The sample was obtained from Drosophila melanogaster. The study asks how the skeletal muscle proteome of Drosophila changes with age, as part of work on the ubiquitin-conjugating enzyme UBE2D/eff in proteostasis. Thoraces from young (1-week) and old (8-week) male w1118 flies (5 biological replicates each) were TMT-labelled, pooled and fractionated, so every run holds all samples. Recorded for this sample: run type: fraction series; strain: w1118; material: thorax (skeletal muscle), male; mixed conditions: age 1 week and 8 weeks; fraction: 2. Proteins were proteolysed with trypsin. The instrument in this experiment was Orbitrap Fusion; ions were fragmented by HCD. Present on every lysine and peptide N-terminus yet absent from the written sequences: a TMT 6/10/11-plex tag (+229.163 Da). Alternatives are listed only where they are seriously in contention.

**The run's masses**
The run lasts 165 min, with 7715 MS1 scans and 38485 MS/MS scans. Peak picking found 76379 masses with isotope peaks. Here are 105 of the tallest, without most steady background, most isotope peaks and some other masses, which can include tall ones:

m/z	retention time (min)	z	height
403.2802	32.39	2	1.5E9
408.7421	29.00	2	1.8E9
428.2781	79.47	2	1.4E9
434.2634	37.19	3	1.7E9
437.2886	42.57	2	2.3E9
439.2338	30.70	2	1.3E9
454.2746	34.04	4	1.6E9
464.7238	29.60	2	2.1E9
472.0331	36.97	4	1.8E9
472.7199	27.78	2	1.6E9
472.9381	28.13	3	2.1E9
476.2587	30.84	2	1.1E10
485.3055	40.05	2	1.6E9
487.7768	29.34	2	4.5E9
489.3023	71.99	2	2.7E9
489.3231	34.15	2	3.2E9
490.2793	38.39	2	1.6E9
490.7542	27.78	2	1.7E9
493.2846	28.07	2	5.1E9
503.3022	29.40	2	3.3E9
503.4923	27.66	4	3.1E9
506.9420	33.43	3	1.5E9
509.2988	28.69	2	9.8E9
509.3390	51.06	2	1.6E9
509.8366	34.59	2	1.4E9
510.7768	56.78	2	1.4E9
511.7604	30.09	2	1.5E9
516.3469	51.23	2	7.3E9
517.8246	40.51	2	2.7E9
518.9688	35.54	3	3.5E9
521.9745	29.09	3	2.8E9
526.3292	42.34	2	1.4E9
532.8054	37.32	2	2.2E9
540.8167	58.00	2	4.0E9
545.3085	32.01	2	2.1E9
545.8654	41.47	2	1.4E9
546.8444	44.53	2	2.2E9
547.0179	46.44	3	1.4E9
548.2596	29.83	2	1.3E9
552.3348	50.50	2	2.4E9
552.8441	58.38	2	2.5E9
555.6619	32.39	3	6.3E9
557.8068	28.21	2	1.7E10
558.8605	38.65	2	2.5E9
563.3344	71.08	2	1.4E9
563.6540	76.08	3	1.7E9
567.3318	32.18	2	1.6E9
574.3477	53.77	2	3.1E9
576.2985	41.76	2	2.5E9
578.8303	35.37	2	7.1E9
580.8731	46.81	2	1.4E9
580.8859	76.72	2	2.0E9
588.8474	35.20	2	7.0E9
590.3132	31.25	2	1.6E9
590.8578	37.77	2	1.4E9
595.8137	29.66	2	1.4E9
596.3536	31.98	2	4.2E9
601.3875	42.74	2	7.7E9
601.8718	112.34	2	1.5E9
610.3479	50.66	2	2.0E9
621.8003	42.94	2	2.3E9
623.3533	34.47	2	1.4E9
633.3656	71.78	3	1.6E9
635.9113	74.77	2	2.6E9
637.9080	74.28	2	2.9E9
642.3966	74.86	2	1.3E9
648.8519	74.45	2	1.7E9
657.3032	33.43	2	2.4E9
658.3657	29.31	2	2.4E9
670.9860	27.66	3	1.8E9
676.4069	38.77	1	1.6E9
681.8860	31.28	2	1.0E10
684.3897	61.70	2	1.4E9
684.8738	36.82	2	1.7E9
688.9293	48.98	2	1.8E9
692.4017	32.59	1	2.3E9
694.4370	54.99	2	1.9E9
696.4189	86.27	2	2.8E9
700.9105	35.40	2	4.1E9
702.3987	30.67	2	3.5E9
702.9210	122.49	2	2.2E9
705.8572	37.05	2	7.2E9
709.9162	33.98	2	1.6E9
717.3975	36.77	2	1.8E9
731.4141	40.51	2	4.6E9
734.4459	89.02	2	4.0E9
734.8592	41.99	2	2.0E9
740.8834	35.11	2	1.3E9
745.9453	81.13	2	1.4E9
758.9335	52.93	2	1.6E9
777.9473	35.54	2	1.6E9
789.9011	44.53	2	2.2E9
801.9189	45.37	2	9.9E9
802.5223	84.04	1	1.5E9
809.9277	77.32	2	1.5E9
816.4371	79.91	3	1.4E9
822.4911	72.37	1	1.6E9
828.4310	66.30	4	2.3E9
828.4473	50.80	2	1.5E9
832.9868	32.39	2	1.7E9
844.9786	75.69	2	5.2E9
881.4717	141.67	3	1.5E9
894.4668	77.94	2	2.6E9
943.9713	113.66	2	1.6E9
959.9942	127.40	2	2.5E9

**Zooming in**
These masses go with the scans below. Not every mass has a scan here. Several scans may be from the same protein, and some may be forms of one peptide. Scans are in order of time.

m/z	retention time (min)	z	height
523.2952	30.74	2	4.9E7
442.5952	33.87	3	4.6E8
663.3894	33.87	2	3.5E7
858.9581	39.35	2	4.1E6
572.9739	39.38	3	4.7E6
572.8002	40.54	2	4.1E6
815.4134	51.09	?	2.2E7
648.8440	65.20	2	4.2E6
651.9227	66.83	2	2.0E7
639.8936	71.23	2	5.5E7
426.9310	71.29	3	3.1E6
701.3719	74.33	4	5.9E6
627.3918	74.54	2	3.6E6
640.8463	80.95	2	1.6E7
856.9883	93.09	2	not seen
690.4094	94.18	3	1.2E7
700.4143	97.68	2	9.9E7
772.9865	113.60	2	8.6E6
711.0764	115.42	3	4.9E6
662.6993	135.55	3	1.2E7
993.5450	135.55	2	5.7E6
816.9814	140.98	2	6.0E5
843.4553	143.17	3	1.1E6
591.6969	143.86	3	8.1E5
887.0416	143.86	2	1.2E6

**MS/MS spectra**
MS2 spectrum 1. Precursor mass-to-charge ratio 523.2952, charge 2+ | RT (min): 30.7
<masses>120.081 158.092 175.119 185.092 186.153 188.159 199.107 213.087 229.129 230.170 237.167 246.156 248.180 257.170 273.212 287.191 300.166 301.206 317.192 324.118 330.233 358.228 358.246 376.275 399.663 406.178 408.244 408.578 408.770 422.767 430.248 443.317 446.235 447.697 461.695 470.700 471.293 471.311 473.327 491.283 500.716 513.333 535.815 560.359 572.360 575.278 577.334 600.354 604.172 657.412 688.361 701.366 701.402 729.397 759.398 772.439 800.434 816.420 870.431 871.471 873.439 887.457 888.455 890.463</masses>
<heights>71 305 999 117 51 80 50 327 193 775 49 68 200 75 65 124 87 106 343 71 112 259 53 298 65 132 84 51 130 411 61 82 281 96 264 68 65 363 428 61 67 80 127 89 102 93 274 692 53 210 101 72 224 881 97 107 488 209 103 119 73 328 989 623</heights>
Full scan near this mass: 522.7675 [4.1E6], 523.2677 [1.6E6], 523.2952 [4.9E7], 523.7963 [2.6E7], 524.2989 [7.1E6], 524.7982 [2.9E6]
Explained peaks: y1 +R 175.12, y2 +A 246.16, y3 +A 317.19, y4 +E 446.24, y5 +E 575.28, y6 +L 688.36, y7 +A 759.40, b1 +G 287.19, b2 +A 358.23, b3 +L 471.31, b4 +E 600.35, b5 +E 729.40, b6 +A 800.43, b7 +A 871.47, y1-NH3 158.09, y2-NH3 229.13, y3-NH3 300.17, a2 330.23, a3 443.32, a4 572.36, a5 701.40, a6 772.44, intact tag 230.17
Likeliest peptide: GALEEAAR
Estimated confidence: confident
Not ruled out: none close

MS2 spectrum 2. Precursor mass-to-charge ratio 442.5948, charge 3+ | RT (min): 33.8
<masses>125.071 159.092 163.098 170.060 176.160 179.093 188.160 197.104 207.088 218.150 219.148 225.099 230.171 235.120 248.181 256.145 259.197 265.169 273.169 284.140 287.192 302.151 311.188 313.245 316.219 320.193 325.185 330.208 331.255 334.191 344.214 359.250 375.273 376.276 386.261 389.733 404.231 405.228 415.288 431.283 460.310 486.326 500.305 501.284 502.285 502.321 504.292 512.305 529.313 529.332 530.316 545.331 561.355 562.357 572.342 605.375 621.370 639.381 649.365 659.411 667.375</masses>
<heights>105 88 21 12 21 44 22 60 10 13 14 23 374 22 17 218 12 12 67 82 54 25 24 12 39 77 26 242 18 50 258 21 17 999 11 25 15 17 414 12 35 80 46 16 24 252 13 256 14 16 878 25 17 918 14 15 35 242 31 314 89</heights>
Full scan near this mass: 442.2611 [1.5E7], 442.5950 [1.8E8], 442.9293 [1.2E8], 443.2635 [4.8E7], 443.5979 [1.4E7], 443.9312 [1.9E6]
Explained peaks: y1 +K 376.28, y2 +W 562.36, y3 +P 659.41, y3^2 330.21, b1 +G 287.19, b2 +G 344.21, b4 +VS 530.32, b5 +H 667.38, b5^2 334.19, y1-NH3 359.25, y2-NH3 545.33, y2-NH3^2 273.17, b4-H2O 512.31, b5-H2O 649.37, b5-H2O^2 325.19, a1 259.20, a2 316.22, a3 415.29, a4 502.32, a5 639.38, internal SH-CO 197.10, internal SH-H2O 207.09, internal SH 225.10, internal HP 235.12, internal PW-CO 256.15, internal PW 284.14, immonium W 159.09, intact tag 230.17
Likeliest peptide: GGVSHPWK
Estimated confidence: confident
Not ruled out: none close

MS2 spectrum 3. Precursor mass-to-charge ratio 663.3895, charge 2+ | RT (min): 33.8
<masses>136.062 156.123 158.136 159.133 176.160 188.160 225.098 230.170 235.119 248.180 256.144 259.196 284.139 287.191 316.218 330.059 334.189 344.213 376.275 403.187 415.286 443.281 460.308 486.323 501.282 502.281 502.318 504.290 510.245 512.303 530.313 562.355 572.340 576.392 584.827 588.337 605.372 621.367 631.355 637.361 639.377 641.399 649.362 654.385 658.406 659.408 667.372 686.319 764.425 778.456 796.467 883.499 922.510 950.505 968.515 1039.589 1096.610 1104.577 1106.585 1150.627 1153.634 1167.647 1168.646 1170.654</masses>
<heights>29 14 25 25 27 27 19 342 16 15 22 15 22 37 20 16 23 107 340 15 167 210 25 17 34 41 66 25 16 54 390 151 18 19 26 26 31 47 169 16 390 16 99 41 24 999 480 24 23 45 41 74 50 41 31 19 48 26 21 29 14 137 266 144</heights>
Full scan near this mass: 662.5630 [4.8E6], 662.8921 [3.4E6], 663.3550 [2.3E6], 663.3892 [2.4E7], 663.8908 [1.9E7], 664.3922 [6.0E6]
The same neutral mass as scan 2, in a different charge state and at about the same time. Shared peaks include scan 2's b1, b2, b4, b5, b5^2, y1, y2 and y3.
Explained peaks: y1 +K 376.28, y2 +W 562.36, y3 +P 659.41, y4 +H 796.47, y5 +S 883.50, y7 +GV 1039.59, b1 +G 287.19, b2 +G 344.21, b3 +V 443.28, b4 +S 530.31, b5 +H 667.37, b5^2 334.19, b6 +P 764.43, b7 +W 950.51, y3-H2O 641.40, y4-H2O 778.46, b4-H2O 512.30, b5-H2O 649.36, a1 259.20, a2 316.22, a3 415.29, a4 502.32, a5 639.38, a7 922.51, parent-H2O^2 654.39, internal SH 225.10, internal HP 235.12, internal PW-CO 256.14, internal PW 284.14, intact tag 230.17
Likeliest peptide: GGVSHPWK
Estimated confidence: confident
Not ruled out: none close

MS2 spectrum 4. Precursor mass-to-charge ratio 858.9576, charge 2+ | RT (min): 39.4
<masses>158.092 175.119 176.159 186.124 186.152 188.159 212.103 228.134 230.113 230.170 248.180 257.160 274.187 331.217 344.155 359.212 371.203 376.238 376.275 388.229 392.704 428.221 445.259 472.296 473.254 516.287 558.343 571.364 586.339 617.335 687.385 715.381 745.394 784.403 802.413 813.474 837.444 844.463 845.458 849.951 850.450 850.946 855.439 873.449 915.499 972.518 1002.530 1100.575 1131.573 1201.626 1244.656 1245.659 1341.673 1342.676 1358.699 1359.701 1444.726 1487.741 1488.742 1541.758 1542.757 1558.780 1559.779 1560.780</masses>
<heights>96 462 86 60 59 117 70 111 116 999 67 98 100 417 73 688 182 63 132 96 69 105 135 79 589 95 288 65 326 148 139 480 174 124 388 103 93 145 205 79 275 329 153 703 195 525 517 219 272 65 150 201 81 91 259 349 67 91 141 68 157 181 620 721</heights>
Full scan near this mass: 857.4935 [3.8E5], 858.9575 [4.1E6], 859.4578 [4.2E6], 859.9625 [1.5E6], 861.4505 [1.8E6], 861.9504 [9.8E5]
Explained peaks: y1 +R 175.12, y2 +V 274.19, y3 +N 388.23, y4 +Q 516.29, y5 +T 617.34, y6 +Q 745.39, y7 +V 844.46, y8 +A 915.50, y9 +S 1002.53, y10 +E 1131.57, y11 +L 1244.66, y12 +N 1358.70, b1 +E 359.21, b2 +N 473.25, b3 +L 586.34, b4 +E 715.38, b5 +S 802.41, b6 +A 873.45, b7 +V 972.52, b8 +Q 1100.58, b9 +T 1201.63, y1-NH3 158.09, y2-NH3 257.16, y3-NH3 371.20, y12-NH3 1341.67, b5-H2O 784.40, b6-H2O 855.44, a1 331.22, a2 445.26, a3 558.34, a4 687.39, a6 845.46, parent-H2O^2 849.95, parent-NH3^2 850.45, internal QT-H2O 212.10, internal NL 228.13, internal QT 230.11, internal TQN 344.16, intact tag 230.17, parent-NH3^2 13C 850.95, y11 13C 1245.66, y12-NH3 13C 1342.68, y12 13C 1359.70
Likeliest peptide: ENLESAVQTQNVR
Estimated confidence: confident
Not ruled out: none close

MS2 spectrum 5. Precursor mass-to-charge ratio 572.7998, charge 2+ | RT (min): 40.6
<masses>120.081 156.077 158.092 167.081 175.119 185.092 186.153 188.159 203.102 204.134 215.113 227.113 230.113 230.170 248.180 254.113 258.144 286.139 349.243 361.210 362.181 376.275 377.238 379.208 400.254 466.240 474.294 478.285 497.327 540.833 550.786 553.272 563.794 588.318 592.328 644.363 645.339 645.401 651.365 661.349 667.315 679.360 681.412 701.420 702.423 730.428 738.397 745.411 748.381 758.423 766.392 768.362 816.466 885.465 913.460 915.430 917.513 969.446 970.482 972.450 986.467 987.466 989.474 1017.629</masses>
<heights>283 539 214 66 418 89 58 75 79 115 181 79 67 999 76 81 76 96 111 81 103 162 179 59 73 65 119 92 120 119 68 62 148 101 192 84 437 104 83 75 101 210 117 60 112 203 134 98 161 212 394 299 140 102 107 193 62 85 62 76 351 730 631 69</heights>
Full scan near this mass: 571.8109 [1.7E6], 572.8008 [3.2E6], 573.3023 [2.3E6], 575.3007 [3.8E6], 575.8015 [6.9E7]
Explained peaks: y1 +R 175.12, y3 +FG 379.21, y4 +S 466.24, y5 +S 553.27, y6 +N 667.32, y7 +T 768.36, b1 +F 377.24, b2 +T 478.29, b3 +N 592.33, b4 +S 679.36, b5 +S 766.39, b6 +F 913.46, b7 +G 970.48, y1-NH3 158.09, y2-NH3 215.11, y3-NH3 362.18, b4-H2O 661.35, b5-H2O 748.38, a1 349.24, a4 651.37, a5 738.40, a6 885.47, parent-H2O^2 563.79, immonium F 120.08, intact tag 230.17
Likeliest peptide: FTNSSFGR
Estimated confidence: confident
Not ruled out: none close

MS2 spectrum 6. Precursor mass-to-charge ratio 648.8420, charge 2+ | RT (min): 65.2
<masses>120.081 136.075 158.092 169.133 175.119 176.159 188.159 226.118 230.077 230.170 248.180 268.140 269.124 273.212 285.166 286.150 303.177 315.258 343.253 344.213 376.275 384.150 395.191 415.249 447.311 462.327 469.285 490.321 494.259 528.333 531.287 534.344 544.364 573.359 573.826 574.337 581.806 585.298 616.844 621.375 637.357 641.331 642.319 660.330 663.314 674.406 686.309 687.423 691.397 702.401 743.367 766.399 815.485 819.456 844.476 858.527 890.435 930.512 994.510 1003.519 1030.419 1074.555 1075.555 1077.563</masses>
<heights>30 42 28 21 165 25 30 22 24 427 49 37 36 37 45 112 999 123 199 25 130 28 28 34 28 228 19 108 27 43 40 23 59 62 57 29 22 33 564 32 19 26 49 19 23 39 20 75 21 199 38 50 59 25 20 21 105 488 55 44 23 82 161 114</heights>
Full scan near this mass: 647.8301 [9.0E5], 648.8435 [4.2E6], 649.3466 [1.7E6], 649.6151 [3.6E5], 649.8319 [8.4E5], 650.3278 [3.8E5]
Explained peaks: y1 +R 175.12, y2 +Q 303.18, y4 +ID 531.29, y5 +E 660.33, b1 +L 343.25, b2 +F 490.32, b3 +M(+15.99) 637.36, b4 +E 766.40, b6 +ID 994.51, y1-NH3 158.09, y2-H2O 285.17, y2-NH3 286.15, y5-H2O 642.32, y6-CH4SO 743.37, y7-CH4SO 890.44, b3-CH4SO 573.36, b4-CH4SO 702.40, b5-CH4SO 815.49, b6-CH4SO 930.51, a1 315.26, a2 462.33, parent-CH4SO^2 616.84, immonium F 120.08, intact tag 230.17
Likeliest peptide: LFM(+15.99)EIDQR
Estimated confidence: confident
Not ruled out: none close

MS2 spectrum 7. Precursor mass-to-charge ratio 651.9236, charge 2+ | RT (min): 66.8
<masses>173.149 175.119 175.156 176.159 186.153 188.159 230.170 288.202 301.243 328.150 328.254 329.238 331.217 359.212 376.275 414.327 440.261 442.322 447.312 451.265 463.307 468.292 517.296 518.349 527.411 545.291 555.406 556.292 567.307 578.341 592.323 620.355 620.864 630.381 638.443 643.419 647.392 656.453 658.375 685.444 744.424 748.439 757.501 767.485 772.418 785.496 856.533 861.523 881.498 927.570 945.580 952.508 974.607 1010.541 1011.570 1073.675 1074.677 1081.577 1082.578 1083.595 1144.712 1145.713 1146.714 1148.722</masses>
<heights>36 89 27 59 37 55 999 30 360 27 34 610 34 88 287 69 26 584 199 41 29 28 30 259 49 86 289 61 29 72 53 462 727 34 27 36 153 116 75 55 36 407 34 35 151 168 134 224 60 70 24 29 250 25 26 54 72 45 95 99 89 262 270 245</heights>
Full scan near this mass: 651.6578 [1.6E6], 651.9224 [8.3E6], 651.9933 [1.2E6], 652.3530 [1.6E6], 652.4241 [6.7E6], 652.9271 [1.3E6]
Explained peaks: y1 +K 376.28, y2 +A 447.31, y3 +A 518.35, y4 +E 647.39, y5 +T 748.44, y6 +I 861.52, y7 +L 974.61, b1 +V 329.24, b2 +L 442.32, b3 +I 555.41, b4 +T 656.45, b5 +E 785.50, b6 +A 856.53, b7 +A 927.57, b4-H2O 638.44, b5-H2O 767.49, a1 301.24, a2 414.33, a3 527.41, a5 757.50, intact tag 230.17
Likeliest peptide: VLITEAAK
Estimated confidence: confident
Not ruled out: none close

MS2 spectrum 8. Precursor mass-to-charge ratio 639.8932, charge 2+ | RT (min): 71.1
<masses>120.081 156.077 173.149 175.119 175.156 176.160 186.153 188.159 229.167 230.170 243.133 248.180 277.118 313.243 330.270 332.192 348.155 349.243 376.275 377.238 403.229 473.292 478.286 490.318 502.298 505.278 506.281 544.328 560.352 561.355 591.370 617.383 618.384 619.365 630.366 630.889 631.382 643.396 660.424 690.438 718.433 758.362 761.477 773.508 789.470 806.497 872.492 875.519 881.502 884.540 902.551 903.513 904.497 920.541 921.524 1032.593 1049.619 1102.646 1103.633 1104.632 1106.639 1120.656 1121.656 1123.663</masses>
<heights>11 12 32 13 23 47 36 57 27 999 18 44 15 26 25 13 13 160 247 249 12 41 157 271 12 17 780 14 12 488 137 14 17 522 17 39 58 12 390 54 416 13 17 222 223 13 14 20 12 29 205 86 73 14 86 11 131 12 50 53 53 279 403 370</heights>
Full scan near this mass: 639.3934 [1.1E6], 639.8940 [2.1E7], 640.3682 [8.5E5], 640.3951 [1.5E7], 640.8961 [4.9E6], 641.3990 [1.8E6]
Explained peaks: y1 +K 376.28, y2 +N 490.32, y3 +A 561.36, y4 +V 660.42, y5 +I 773.51, y6 +E 902.55, b1 +F 377.24, b2 +E 506.28, b3 +I 619.37, b4 +V 718.43, b5 +A 789.47, b6 +N 903.51, y2-NH3 473.29, y3-NH3 544.33, y4-NH3 643.40, y6-H2O 884.54, a1 349.24, a2 478.29, a3 591.37, a4 690.44, a5 761.48, a6 875.52, parent-H2O^2 630.89, parent-NH3^2 631.38, internal EI 243.13, immonium F 120.08, intact tag 230.17
Likeliest peptide: FEIVANK
Estimated confidence: confident
Not ruled out: none close

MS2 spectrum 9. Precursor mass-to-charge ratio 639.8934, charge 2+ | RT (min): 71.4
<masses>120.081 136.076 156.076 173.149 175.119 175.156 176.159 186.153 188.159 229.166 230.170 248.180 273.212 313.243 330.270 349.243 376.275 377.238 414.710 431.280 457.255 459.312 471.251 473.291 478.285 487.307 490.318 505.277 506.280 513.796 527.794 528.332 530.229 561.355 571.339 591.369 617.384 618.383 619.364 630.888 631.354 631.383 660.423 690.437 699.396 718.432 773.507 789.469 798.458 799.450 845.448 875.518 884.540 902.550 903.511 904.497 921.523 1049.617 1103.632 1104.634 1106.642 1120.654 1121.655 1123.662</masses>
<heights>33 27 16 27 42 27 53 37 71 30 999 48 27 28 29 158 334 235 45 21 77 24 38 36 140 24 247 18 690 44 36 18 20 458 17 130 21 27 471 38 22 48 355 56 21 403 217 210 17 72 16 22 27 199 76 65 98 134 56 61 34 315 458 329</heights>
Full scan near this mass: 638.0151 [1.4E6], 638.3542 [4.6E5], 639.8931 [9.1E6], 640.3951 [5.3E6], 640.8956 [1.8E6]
The same precursor as scan 8 and at about the same time. Shared peaks include that scan's b5, b6, y1, y2, y3, y4, y5 and y6.
Explained peaks: y1 +K 376.28, y2 +N 490.32, y3 +A 561.36, y4 +V 660.42, y5 +I 773.51, y6 +E 902.55, b1 +F 377.24, b2 +E 506.28, b3 +I 619.36, b4 +V 718.43, b5 +A 789.47, b6 +N 903.51, y2-NH3 473.29, y6-H2O 884.54, a1 349.24, a2 478.29, a3 591.37, a4 690.44, a6 875.52, parent-H2O^2 630.89, parent-NH3^2 631.38, immonium F 120.08, intact tag 230.17
Likeliest peptide: FEIVANK
Estimated confidence: confident
Not ruled out: none close

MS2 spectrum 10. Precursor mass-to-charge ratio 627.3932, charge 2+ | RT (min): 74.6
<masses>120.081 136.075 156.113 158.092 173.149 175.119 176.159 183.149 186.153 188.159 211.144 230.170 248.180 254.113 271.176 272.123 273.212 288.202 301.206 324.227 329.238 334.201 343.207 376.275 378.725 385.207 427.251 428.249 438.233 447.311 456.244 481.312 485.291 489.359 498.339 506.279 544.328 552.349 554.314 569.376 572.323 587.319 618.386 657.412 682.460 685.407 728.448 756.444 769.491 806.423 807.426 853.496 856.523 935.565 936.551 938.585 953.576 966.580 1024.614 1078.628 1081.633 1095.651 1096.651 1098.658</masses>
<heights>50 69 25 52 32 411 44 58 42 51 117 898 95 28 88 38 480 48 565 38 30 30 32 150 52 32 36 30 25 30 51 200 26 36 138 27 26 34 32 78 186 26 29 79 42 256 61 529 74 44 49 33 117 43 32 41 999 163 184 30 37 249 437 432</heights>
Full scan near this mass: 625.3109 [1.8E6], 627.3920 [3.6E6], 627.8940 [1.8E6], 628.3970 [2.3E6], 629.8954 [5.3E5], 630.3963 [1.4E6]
Explained peaks: y1 +R 175.12, y2 +I 288.20, y4 +PL 498.34, y5 +A 569.38, y6 +L 682.46, y7 +S 769.49, y8 +S 856.52, y9 +P 953.58, b1 +A 301.21, b3 +PS 485.29, b4 +S 572.32, b5 +L 685.41, b6 +A 756.44, b7 +P 853.50, b8 +L 966.58, y1-NH3 158.09, y2-NH3 271.18, y4-NH3 481.31, y5-NH3 552.35, y9-H2O 935.57, y9-NH3 936.55, b4-H2O 554.31, a1 273.21, a4 544.33, a5 657.41, a6 728.45, a8 938.59, parent-H2O^2 618.39, internal PL-CO 183.15, internal PL 211.14, internal PSS-H2O 254.11, internal PSS 272.12, internal PLI 324.23, internal PSSL 385.21, internal PSSLA 456.24, intact tag 230.17
Likeliest peptide: APSSLAPLIR
Estimated confidence: confident
Not ruled out: none close

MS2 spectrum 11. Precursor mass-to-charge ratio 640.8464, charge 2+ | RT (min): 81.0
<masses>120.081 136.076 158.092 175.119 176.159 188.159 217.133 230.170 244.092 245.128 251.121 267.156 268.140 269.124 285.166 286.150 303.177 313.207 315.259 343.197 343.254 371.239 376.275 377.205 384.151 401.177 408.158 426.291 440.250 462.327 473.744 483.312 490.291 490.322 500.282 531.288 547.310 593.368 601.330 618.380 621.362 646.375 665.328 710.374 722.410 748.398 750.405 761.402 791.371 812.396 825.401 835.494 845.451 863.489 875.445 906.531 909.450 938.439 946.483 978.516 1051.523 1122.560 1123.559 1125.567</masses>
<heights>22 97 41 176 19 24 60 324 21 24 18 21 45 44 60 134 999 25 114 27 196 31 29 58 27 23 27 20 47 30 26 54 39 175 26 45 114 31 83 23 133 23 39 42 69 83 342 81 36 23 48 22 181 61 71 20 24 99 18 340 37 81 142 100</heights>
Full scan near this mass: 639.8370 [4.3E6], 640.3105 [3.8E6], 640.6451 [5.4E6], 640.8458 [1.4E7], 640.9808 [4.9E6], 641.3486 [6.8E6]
Against scan 6, the neutral mass is about 15.99 Da lighter. Recurring here: scan 6's b1, b2, y1, y2 and y4. Moved by the same mass: that scan's b3 to 621.36, b4 to 750.41, b6 to 978.52.
Explained peaks: y1 +R 175.12, y2 +Q 303.18, y4 +ID 531.29, y6 +ME 791.37, y7 +F 938.44, b1 +L 343.25, b2 +F 490.32, b3 +M 621.36, b4 +E 750.41, b5 +I 863.49, b6 +D 978.52, y1-NH3 158.09, y2-H2O 285.17, y2-NH3 286.15, y3-NH3 401.18, a1 315.26, a2 462.33, a3 593.37, a4 722.41, a5 835.49, internal DQ 244.09, internal FME 408.16, immonium F 120.08, intact tag 230.17
Likeliest peptide: LFMEIDQR
Estimated confidence: confident
Not ruled out: none close
Looks chimeric with: M(+15.99)LGYDNAPFTELM(+15.99)R, charge 3, m/z 640.31; its peaks: b2 490.29, b3 547.31, y5 665.33, b4 710.37, y6 812.40, b5 825.40, y7 909.45

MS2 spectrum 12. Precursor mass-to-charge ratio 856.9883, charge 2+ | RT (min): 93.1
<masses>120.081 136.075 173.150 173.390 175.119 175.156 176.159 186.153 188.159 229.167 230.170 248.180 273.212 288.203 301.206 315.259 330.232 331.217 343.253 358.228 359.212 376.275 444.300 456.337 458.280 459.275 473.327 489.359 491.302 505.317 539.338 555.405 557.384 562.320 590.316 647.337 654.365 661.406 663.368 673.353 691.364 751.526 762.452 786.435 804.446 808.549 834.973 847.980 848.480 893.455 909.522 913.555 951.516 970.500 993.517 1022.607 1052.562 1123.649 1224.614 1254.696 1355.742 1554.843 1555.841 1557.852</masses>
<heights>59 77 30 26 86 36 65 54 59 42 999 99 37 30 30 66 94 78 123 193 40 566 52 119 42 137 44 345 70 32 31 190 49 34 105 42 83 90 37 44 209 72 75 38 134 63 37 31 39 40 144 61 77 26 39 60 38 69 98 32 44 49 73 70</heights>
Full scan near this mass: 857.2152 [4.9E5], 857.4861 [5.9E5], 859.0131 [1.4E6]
Explained peaks: y1 +K 376.28, y2 +L 489.36, y4 +GD 661.41, y5 +T 762.45, y6 +F 909.52, y7 +I 1022.61, y8 +T 1123.65, y9 +M 1254.70, y10 +T 1355.74, b1 +Q 358.23, b2 +T 459.28, b3 +M 590.32, b4 +T 691.36, b5 +I 804.45, b6 +F 951.52, b7 +T 1052.56, b9 +GD 1224.61, b4-H2O 673.35, b5-H2O 786.44, a1 330.23, a4 663.37, parent-H2O^2 847.98, immonium F 120.08, intact tag 230.17, parent-H2O^2 13C 848.48
Likeliest peptide: QTMTIFTGDLK
Estimated confidence: confident
Not ruled out: none close
Looks chimeric with: LIVPVGPDGGSQYM(+15.99)QQYDK, charge 3, m/z 857.12; its peaks: b2 456.34, y2 491.30, b3 555.41, y3 654.37, b5 751.53, b6 808.55

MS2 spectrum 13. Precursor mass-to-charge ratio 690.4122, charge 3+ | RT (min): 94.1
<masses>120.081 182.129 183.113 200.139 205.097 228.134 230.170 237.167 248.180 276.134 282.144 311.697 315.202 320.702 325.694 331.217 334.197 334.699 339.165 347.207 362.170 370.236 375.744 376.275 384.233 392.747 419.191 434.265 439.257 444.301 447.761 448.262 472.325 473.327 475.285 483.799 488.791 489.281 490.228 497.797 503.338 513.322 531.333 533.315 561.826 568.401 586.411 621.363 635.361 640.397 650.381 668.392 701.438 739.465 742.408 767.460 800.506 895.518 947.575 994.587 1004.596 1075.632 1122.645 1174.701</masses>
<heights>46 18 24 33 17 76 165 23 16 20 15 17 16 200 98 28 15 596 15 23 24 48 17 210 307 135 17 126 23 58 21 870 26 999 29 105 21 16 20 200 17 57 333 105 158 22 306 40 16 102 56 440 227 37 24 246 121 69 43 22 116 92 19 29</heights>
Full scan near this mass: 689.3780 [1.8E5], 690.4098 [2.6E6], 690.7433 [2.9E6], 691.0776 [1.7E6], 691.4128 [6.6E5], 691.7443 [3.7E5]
Explained peaks: y1 +K 376.28, y2 +P 473.33, y2^2 237.17, y3 +L 586.41, y4 +D 701.44, y5 +V 800.51, y6 +F 947.58, y7 +G 1004.60, y8 +A 1075.63, y9 +V 1174.70, b1 +T 331.22, b2 +L 444.30, b3 +S 531.33, b4 +H 668.39, b4^2 334.70, b5 +V 767.46, b5^2 384.23, b6 +Q 895.52, b6^2 448.26, b7 +V 994.59, b7^2 497.80, b8^2 +A 533.32, b9 +G 1122.65, b9^2 561.83, b10^2 +F 635.36, b12^2 +VD 742.41, y3-H2O 568.40, b3-H2O 513.32, b4-H2O 650.38, b4-H2O^2 325.69, b6-H2O^2 439.26, b7-H2O^2 488.79, b7-NH3^2 489.28, a3 503.34, a4 640.40, a5 739.47, internal VQ-CO 200.14, internal GF 205.10, internal VQ 228.13, internal AGF 276.13, internal FVD 362.17, internal GFVD 419.19, immonium F 120.08, intact tag 230.17
Likeliest peptide: TLSHVQVAGFVDLPK
Estimated confidence: confident
Not ruled out: none close

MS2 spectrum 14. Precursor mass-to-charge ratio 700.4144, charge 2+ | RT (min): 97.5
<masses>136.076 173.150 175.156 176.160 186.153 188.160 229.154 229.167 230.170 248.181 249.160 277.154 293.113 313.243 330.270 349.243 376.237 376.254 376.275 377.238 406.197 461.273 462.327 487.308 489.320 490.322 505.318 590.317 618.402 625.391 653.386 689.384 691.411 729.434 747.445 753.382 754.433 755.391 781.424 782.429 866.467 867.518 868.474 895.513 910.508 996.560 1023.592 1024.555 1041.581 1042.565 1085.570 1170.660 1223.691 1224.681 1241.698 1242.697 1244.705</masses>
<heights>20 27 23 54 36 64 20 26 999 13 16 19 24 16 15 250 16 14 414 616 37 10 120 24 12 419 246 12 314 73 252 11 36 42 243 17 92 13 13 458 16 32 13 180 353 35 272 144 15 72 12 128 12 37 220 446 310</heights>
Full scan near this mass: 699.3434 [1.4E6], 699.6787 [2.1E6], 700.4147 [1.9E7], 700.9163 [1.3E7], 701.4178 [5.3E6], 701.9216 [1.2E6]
Explained peaks: y1 +K 376.28, y2 +E 505.32, y3 +L 618.40, y4 +E 747.45, y5 +Y 910.51, y6 +L 1023.59, b1 +F 377.24, b2 +L 490.32, b3 +Y 653.39, b4 +E 782.43, b5 +L 895.51, b6 +E 1024.56, y2-H2O 487.31, y4-H2O 729.43, a1 349.24, a2 462.33, a3 625.39, a4 754.43, a5 867.52, a6 996.56, parent-H2O^2 691.41, internal LY-CO 249.16, internal LY 277.15, internal YE 293.11, internal LYE 406.20, immonium Y 136.08, intact tag 230.17
Likeliest peptide: FLYELEK
Estimated confidence: confident
Not ruled out: none close

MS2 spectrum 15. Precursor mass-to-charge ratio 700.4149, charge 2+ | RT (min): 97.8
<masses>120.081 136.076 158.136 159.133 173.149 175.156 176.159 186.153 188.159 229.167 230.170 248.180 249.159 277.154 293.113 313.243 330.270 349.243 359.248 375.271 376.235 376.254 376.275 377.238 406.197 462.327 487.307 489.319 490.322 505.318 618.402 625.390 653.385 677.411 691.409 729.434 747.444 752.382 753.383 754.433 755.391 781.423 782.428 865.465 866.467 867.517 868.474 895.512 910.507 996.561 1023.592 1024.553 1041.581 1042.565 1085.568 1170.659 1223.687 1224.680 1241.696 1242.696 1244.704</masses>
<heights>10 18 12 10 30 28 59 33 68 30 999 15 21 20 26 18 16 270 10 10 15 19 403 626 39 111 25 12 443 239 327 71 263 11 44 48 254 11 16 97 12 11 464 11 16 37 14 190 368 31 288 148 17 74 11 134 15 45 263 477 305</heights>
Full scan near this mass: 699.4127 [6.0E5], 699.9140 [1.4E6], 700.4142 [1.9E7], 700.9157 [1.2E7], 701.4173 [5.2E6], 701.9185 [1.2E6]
The same precursor as scan 14 and at about the same time. Recurring here: scan 14's b5, b6, y1, y2, y3, y4, y5 and y6.
Explained peaks: y1 +K 376.28, y2 +E 505.32, y3 +L 618.40, y4 +E 747.44, y5 +Y 910.51, y6 +L 1023.59, b1 +F 377.24, b2 +L 490.32, b3 +Y 653.39, b4 +E 782.43, b5 +L 895.51, b6 +E 1024.55, y1-NH3 359.25, y2-H2O 487.31, y4-H2O 729.43, a1 349.24, a2 462.33, a3 625.39, a4 754.43, a5 867.52, a6 996.56, parent-H2O^2 691.41, internal LY-CO 249.16, internal LY 277.15, internal YE 293.11, internal LYE 406.20, immonium F 120.08, immonium Y 136.08, intact tag 230.17
Likeliest peptide: FLYELEK
Estimated confidence: confident
Not ruled out: none close

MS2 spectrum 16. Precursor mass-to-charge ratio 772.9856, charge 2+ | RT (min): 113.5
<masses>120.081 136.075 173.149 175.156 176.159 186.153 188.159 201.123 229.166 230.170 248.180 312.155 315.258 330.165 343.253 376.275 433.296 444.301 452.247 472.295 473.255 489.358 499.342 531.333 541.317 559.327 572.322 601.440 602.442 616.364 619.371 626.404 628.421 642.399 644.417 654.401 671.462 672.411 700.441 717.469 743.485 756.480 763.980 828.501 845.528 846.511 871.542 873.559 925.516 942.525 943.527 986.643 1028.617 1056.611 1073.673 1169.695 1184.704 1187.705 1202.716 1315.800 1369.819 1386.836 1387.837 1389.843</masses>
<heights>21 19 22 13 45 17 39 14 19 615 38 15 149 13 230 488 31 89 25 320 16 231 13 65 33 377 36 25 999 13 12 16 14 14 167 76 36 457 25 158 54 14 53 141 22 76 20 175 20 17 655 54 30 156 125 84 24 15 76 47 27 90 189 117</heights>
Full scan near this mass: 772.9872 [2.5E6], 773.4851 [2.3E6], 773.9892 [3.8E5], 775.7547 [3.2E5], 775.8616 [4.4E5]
Explained peaks: y1 +K 376.28, y2 +I 489.36, y3 +L 602.44, y4 +D 717.47, y6 +VG 873.56, y7 +L 986.64, y8 +S 1073.67, y9 +E 1202.72, b1 +L 343.25, b2 +E 472.30, b3 +S 559.33, b4 +L 672.41, b6 +VG 828.50, b7 +D 943.53, b8 +L 1056.61, b9 +I 1169.70, y4-NH3 700.44, y5-H2O 756.48, y9-H2O 1184.70, b3-H2O 541.32, b4-H2O 654.40, b7-H2O 925.52, a1 315.26, a2 444.30, a3 531.33, a4 644.42, a8 1028.62, parent-H2O^2 763.98, internal SL 201.12, internal ESL-H2O 312.16, internal ESL 330.17, intact tag 230.17
Likeliest peptide: LESLVGDLIK
Estimated confidence: confident
Not ruled out: none close

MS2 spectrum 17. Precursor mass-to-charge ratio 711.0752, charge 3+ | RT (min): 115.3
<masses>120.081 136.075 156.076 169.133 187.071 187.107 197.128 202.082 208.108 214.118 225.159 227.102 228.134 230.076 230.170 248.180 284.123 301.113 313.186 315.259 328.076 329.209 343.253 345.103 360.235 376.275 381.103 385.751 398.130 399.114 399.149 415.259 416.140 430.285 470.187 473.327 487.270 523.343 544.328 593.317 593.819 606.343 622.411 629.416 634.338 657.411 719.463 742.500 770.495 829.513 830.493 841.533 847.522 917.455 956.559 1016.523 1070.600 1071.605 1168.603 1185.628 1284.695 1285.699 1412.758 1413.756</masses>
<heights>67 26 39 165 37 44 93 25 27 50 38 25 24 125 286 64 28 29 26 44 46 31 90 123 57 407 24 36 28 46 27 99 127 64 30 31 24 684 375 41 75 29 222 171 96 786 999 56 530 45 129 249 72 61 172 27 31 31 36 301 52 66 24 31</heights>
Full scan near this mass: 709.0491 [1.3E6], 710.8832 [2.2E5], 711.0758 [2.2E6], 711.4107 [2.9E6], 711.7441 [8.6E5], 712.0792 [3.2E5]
Explained peaks: y1 +K 376.28, y2 +F 523.34, y3 +V 622.41, y4 +P 719.46, y4^2 360.24, y5 +Q 847.52, b1 +L 343.25, b2 +S 430.29, b3 +N 544.33, b4 +L 657.41, b5 +L 770.50, b6 +A 841.53, b7 +D 956.56, b8 +N 1070.60, b9 +D 1185.63, b10 +V 1284.70, b11 +Q 1412.76, y5-NH3 830.49, b9-NH3 1168.60, a1 315.26, a4 629.42, a5 742.50, internal PV-CO 169.13, internal AD 187.07, internal PV 197.13, internal SN 202.08, internal NL 228.13, internal DN 230.08, internal ADN 301.11, internal DND 345.10, internal ADND 416.14, immonium F 120.08, intact tag 230.17, b8 13C 1071.61, b10 13C 1285.70, b11 13C 1413.76
Likeliest peptide: LSNLLADNDVQPVFK
Estimated confidence: confident
Not ruled out: none close

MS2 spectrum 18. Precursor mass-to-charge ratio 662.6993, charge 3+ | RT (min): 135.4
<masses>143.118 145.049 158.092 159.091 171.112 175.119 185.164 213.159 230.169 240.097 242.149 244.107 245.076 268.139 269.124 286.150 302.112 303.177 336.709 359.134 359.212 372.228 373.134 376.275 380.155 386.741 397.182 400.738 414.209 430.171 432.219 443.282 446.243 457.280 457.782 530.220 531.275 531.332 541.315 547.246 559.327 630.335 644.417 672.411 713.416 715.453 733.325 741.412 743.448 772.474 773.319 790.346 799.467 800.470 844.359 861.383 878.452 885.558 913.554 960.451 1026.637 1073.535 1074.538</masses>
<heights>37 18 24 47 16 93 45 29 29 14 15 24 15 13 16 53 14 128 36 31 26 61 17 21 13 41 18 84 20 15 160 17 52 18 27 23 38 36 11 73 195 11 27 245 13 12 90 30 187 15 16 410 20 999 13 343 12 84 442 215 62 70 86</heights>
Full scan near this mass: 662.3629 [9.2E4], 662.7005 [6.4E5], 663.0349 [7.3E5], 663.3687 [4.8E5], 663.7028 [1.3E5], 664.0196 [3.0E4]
Explained peaks: y1 +R 175.12, y2 +Q 303.18, y3 +E 432.22, y4 +D 547.25, y5 +W 733.33, y6 +G 790.35, y7 +A 861.38, y8 +V 960.45, y9 +I 1073.54, b1 +E 359.21, b2 +S 446.24, b3 +L 559.33, b4 +L 672.41, b5 +A 743.45, b6 +G 800.47, b7 +I 913.55, b8 +I 1026.64, y1-NH3 158.09, y2-NH3 286.15, y3-H2O 414.21, y4-NH3 530.22, y6-NH3 773.32, y7-NH3 844.36, b3-H2O 541.32, a3 531.33, a4 644.42, a5 715.45, a6 772.47, a7 885.56, internal GI-CO 143.12, internal GI 171.11, internal IV-CO 185.16, internal IV 213.16, internal LAG 242.15, internal GW 244.11, internal DE 245.08, internal WD 302.11, internal GWD 359.13, internal DEQ 373.13, internal AGWD 430.17, immonium W 159.09, intact tag 230.17, y9 13C 1074.54
Likeliest peptide: ESLLAGIIVAGWDEQR
Estimated confidence: confident
Not ruled out: none close

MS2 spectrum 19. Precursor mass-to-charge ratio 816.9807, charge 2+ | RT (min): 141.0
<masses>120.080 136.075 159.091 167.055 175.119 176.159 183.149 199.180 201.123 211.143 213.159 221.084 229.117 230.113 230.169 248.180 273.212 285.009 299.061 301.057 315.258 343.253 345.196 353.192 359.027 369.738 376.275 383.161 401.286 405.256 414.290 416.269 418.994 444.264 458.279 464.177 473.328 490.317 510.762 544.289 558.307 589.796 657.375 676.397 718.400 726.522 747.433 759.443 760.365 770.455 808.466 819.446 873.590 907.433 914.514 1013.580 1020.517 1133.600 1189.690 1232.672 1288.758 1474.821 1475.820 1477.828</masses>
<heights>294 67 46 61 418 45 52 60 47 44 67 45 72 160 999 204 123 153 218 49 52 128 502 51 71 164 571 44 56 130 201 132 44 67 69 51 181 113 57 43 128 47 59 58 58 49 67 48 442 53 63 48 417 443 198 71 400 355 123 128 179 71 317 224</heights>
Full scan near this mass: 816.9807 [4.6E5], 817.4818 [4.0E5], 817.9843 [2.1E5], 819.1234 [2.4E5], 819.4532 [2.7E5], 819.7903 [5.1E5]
Explained peaks: y1 +R 175.12, y3 +IL 401.29, y6 +LLV 726.52, y7 +F 873.59, y10 +NSD 1189.69, y11 +V 1288.76, b1 +D 345.20, b2 +V 444.26, b3 +N 558.31, b5 +SD 760.37, b6 +F 907.43, b7 +L 1020.52, b8 +L 1133.60, b9 +V 1232.67, a2 416.27, parent-NH3^2 808.47, internal LV 213.16, internal NSDF 464.18, immonium F 120.08, intact tag 230.17
Likeliest peptide: DVNSDFLLVILR
Estimated confidence: confident
Not ruled out: none close
Looks chimeric with: LDM(+15.99)ITQNVIDEAIAWNK, charge 3, m/z 816.78; its peaks: y1 376.28, b2 458.28, y2 490.32, y3 676.40, b4 718.40, y4 747.43, b5 819.45

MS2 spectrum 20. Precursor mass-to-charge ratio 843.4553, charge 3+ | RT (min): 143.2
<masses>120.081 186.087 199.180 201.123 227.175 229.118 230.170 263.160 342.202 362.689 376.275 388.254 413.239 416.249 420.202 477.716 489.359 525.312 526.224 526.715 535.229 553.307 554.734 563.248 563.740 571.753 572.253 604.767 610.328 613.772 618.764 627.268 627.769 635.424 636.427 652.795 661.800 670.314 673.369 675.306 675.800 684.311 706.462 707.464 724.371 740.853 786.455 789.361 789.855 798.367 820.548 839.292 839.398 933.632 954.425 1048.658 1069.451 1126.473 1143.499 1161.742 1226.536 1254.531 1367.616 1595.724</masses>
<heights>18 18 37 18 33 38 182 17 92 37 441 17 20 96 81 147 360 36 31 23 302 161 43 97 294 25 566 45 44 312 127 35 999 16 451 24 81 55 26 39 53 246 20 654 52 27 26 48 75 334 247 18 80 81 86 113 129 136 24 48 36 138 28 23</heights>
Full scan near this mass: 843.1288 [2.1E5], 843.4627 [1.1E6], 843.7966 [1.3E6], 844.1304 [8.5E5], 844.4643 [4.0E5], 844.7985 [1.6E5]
Explained peaks: y1 +K 376.28, y2 +L 489.36, y3 +F 636.43, y4 +A 707.46, y5 +I 820.55, y6 +L 933.63, y7 +D 1048.66, y8 +L 1161.74, b1 +W 416.25, b2 +H 553.31, b3 +G 610.33, b4 +N 724.37, b4^2 362.69, b5 +D 839.40, b5^2 420.20, b6 +D 954.43, b6^2 477.72, b7 +D 1069.45, b7^2 535.23, b8 +G 1126.47, b8^2 563.74, b9 +Q 1254.53, b9^2 627.77, b10 +L 1367.62, b10^2 684.31, b11^2 +L 740.85, b12 +D 1595.72, b12^2 798.37, b7-H2O^2 526.22, b7-NH3^2 526.72, b8-H2O^2 554.73, b9-H2O^2 618.76, b10-H2O^2 675.31, b10-NH3^2 675.80, b12-H2O^2 789.36, b12-NH3^2 789.86, a1 388.25, a2 525.31, a9 1226.54, internal GQ 186.09, internal LL-CO 199.18, internal LD-CO 201.12, internal LL 227.18, internal LD 229.12, internal LLD 342.20, internal DLIA 413.24, immonium F 120.08, intact tag 230.17
Likeliest peptide: WHGNDDDGQLLDLIAFLK
Estimated confidence: confident
Not ruled out: none close

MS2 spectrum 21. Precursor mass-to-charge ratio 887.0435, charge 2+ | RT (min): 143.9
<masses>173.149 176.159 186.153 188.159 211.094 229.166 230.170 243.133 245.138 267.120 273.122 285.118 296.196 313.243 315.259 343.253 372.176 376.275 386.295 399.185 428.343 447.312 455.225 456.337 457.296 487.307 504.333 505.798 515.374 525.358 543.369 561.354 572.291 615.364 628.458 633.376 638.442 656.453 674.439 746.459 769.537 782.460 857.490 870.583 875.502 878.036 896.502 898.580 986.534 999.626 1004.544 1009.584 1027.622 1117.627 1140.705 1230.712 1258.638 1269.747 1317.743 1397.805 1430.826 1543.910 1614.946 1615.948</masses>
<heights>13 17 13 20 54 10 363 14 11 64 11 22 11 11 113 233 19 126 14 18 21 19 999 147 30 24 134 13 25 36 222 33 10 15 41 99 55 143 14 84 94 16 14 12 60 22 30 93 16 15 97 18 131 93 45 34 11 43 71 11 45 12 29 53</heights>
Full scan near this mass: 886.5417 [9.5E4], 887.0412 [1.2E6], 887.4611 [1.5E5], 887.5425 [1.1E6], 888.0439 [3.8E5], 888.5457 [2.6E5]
Explained peaks: y1 +K 376.28, y2 +Q 504.33, y3 +E 633.38, y4 +I 746.46, y5 +E 875.50, y6 +E 1004.54, y7 +I 1117.63, y8 +I 1230.71, y9 +S 1317.74, y10 +L 1430.83, b1 +L 343.25, b2 +L 456.34, b3 +S 543.37, b4 +I 656.45, b5 +I 769.54, b6 +E 898.58, b7 +E 1027.62, b8 +I 1140.71, b9 +E 1269.75, b10 +Q 1397.81, y2-NH3 487.31, y3-H2O 615.36, y5-H2O 857.49, y6-H2O 986.53, b3-H2O 525.36, b4-H2O 638.44, a1 315.26, a2 428.34, a3 515.37, a4 628.46, a6 870.58, a7 999.63, parent-H2O^2 878.04, internal IE 243.13, internal IEE 372.18, intact tag 230.17
Likeliest peptide: LLSIIEEIEQK
Estimated confidence: confident
Not ruled out: none close

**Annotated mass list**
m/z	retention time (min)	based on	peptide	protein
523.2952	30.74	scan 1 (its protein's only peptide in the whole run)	GALEEAAR	su(r) (rests on one peptide)
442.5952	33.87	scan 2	GGVSHPWK	CtsF
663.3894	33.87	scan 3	GGVSHPWK	CtsF
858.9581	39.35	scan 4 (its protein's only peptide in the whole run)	ENLESAVQTQNVR	Mpped (rests on one peptide)
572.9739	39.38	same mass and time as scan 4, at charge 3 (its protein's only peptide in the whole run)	ENLESAVQTQNVR	Mpped (rests on one peptide)
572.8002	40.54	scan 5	FTNSSFGR	mle
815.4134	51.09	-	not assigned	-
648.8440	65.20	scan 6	LFM(+15.99)EIDQR	wrd
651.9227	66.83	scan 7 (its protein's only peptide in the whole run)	VLITEAAK	Ppcdc (rests on one peptide)
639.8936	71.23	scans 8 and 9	FEIVANK	Sccpdh2
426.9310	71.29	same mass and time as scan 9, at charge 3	FEIVANK	Sccpdh2
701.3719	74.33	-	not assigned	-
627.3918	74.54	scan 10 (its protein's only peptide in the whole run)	APSSLAPLIR	RE12617p (Q29R24) (rests on one peptide)
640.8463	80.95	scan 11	LFMEIDQR	wrd
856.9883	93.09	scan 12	QTMTIFTGDLK	FI19420p1 (Q9VZ00)
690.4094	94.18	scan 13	TLSHVQVAGFVDLPK	CtsF
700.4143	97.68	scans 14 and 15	FLYELEK	Sccpdh2
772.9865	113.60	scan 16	LESLVGDLIK	Hsc70-5
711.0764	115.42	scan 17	LSNLLADNDVQPVFK	FI19420p1 (Q9VZ00)
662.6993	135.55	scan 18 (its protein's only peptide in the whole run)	ESLLAGIIVAGWDEQR	Prosbeta1 (rests on one peptide)
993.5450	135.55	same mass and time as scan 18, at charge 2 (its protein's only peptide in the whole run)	ESLLAGIIVAGWDEQR	Prosbeta1 (rests on one peptide)
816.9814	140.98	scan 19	DVNSDFLLVILR	mle
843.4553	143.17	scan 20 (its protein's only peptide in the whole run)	WHGNDDDGQLLDLIAFLK	ttm50 (rests on one peptide)
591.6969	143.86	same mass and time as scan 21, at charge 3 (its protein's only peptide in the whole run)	LLSIIEEIEQK	Rbf (rests on one peptide)
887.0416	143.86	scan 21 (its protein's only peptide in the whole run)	LLSIIEEIEQK	Rbf (rests on one peptide)

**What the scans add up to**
- Scans 2, 3 and 13: 2 peptides of Cathepsin F (CtsF, Q9VN93). These scans cover residues 494-508 and 538-545 of its 614 residues.
- Scans 5 and 19: 2 peptides of Dosage compensation regulator mle (mle, P24785). These scans cover residues 513-524 and 1187-1194 of its 1293 residues.
- Scans 8, 9, 14 and 15: 2 peptides of RH49330p (Sccpdh2, Q9VG81). These scans cover residues 258-264 and 425-431 of its 431 residues.
- Scans 12 and 17: 2 peptides of FI19420p1 (Dmel\CG1737, Q9VZ00). These scans cover residues 700-714 and 842-852 of its 943 residues.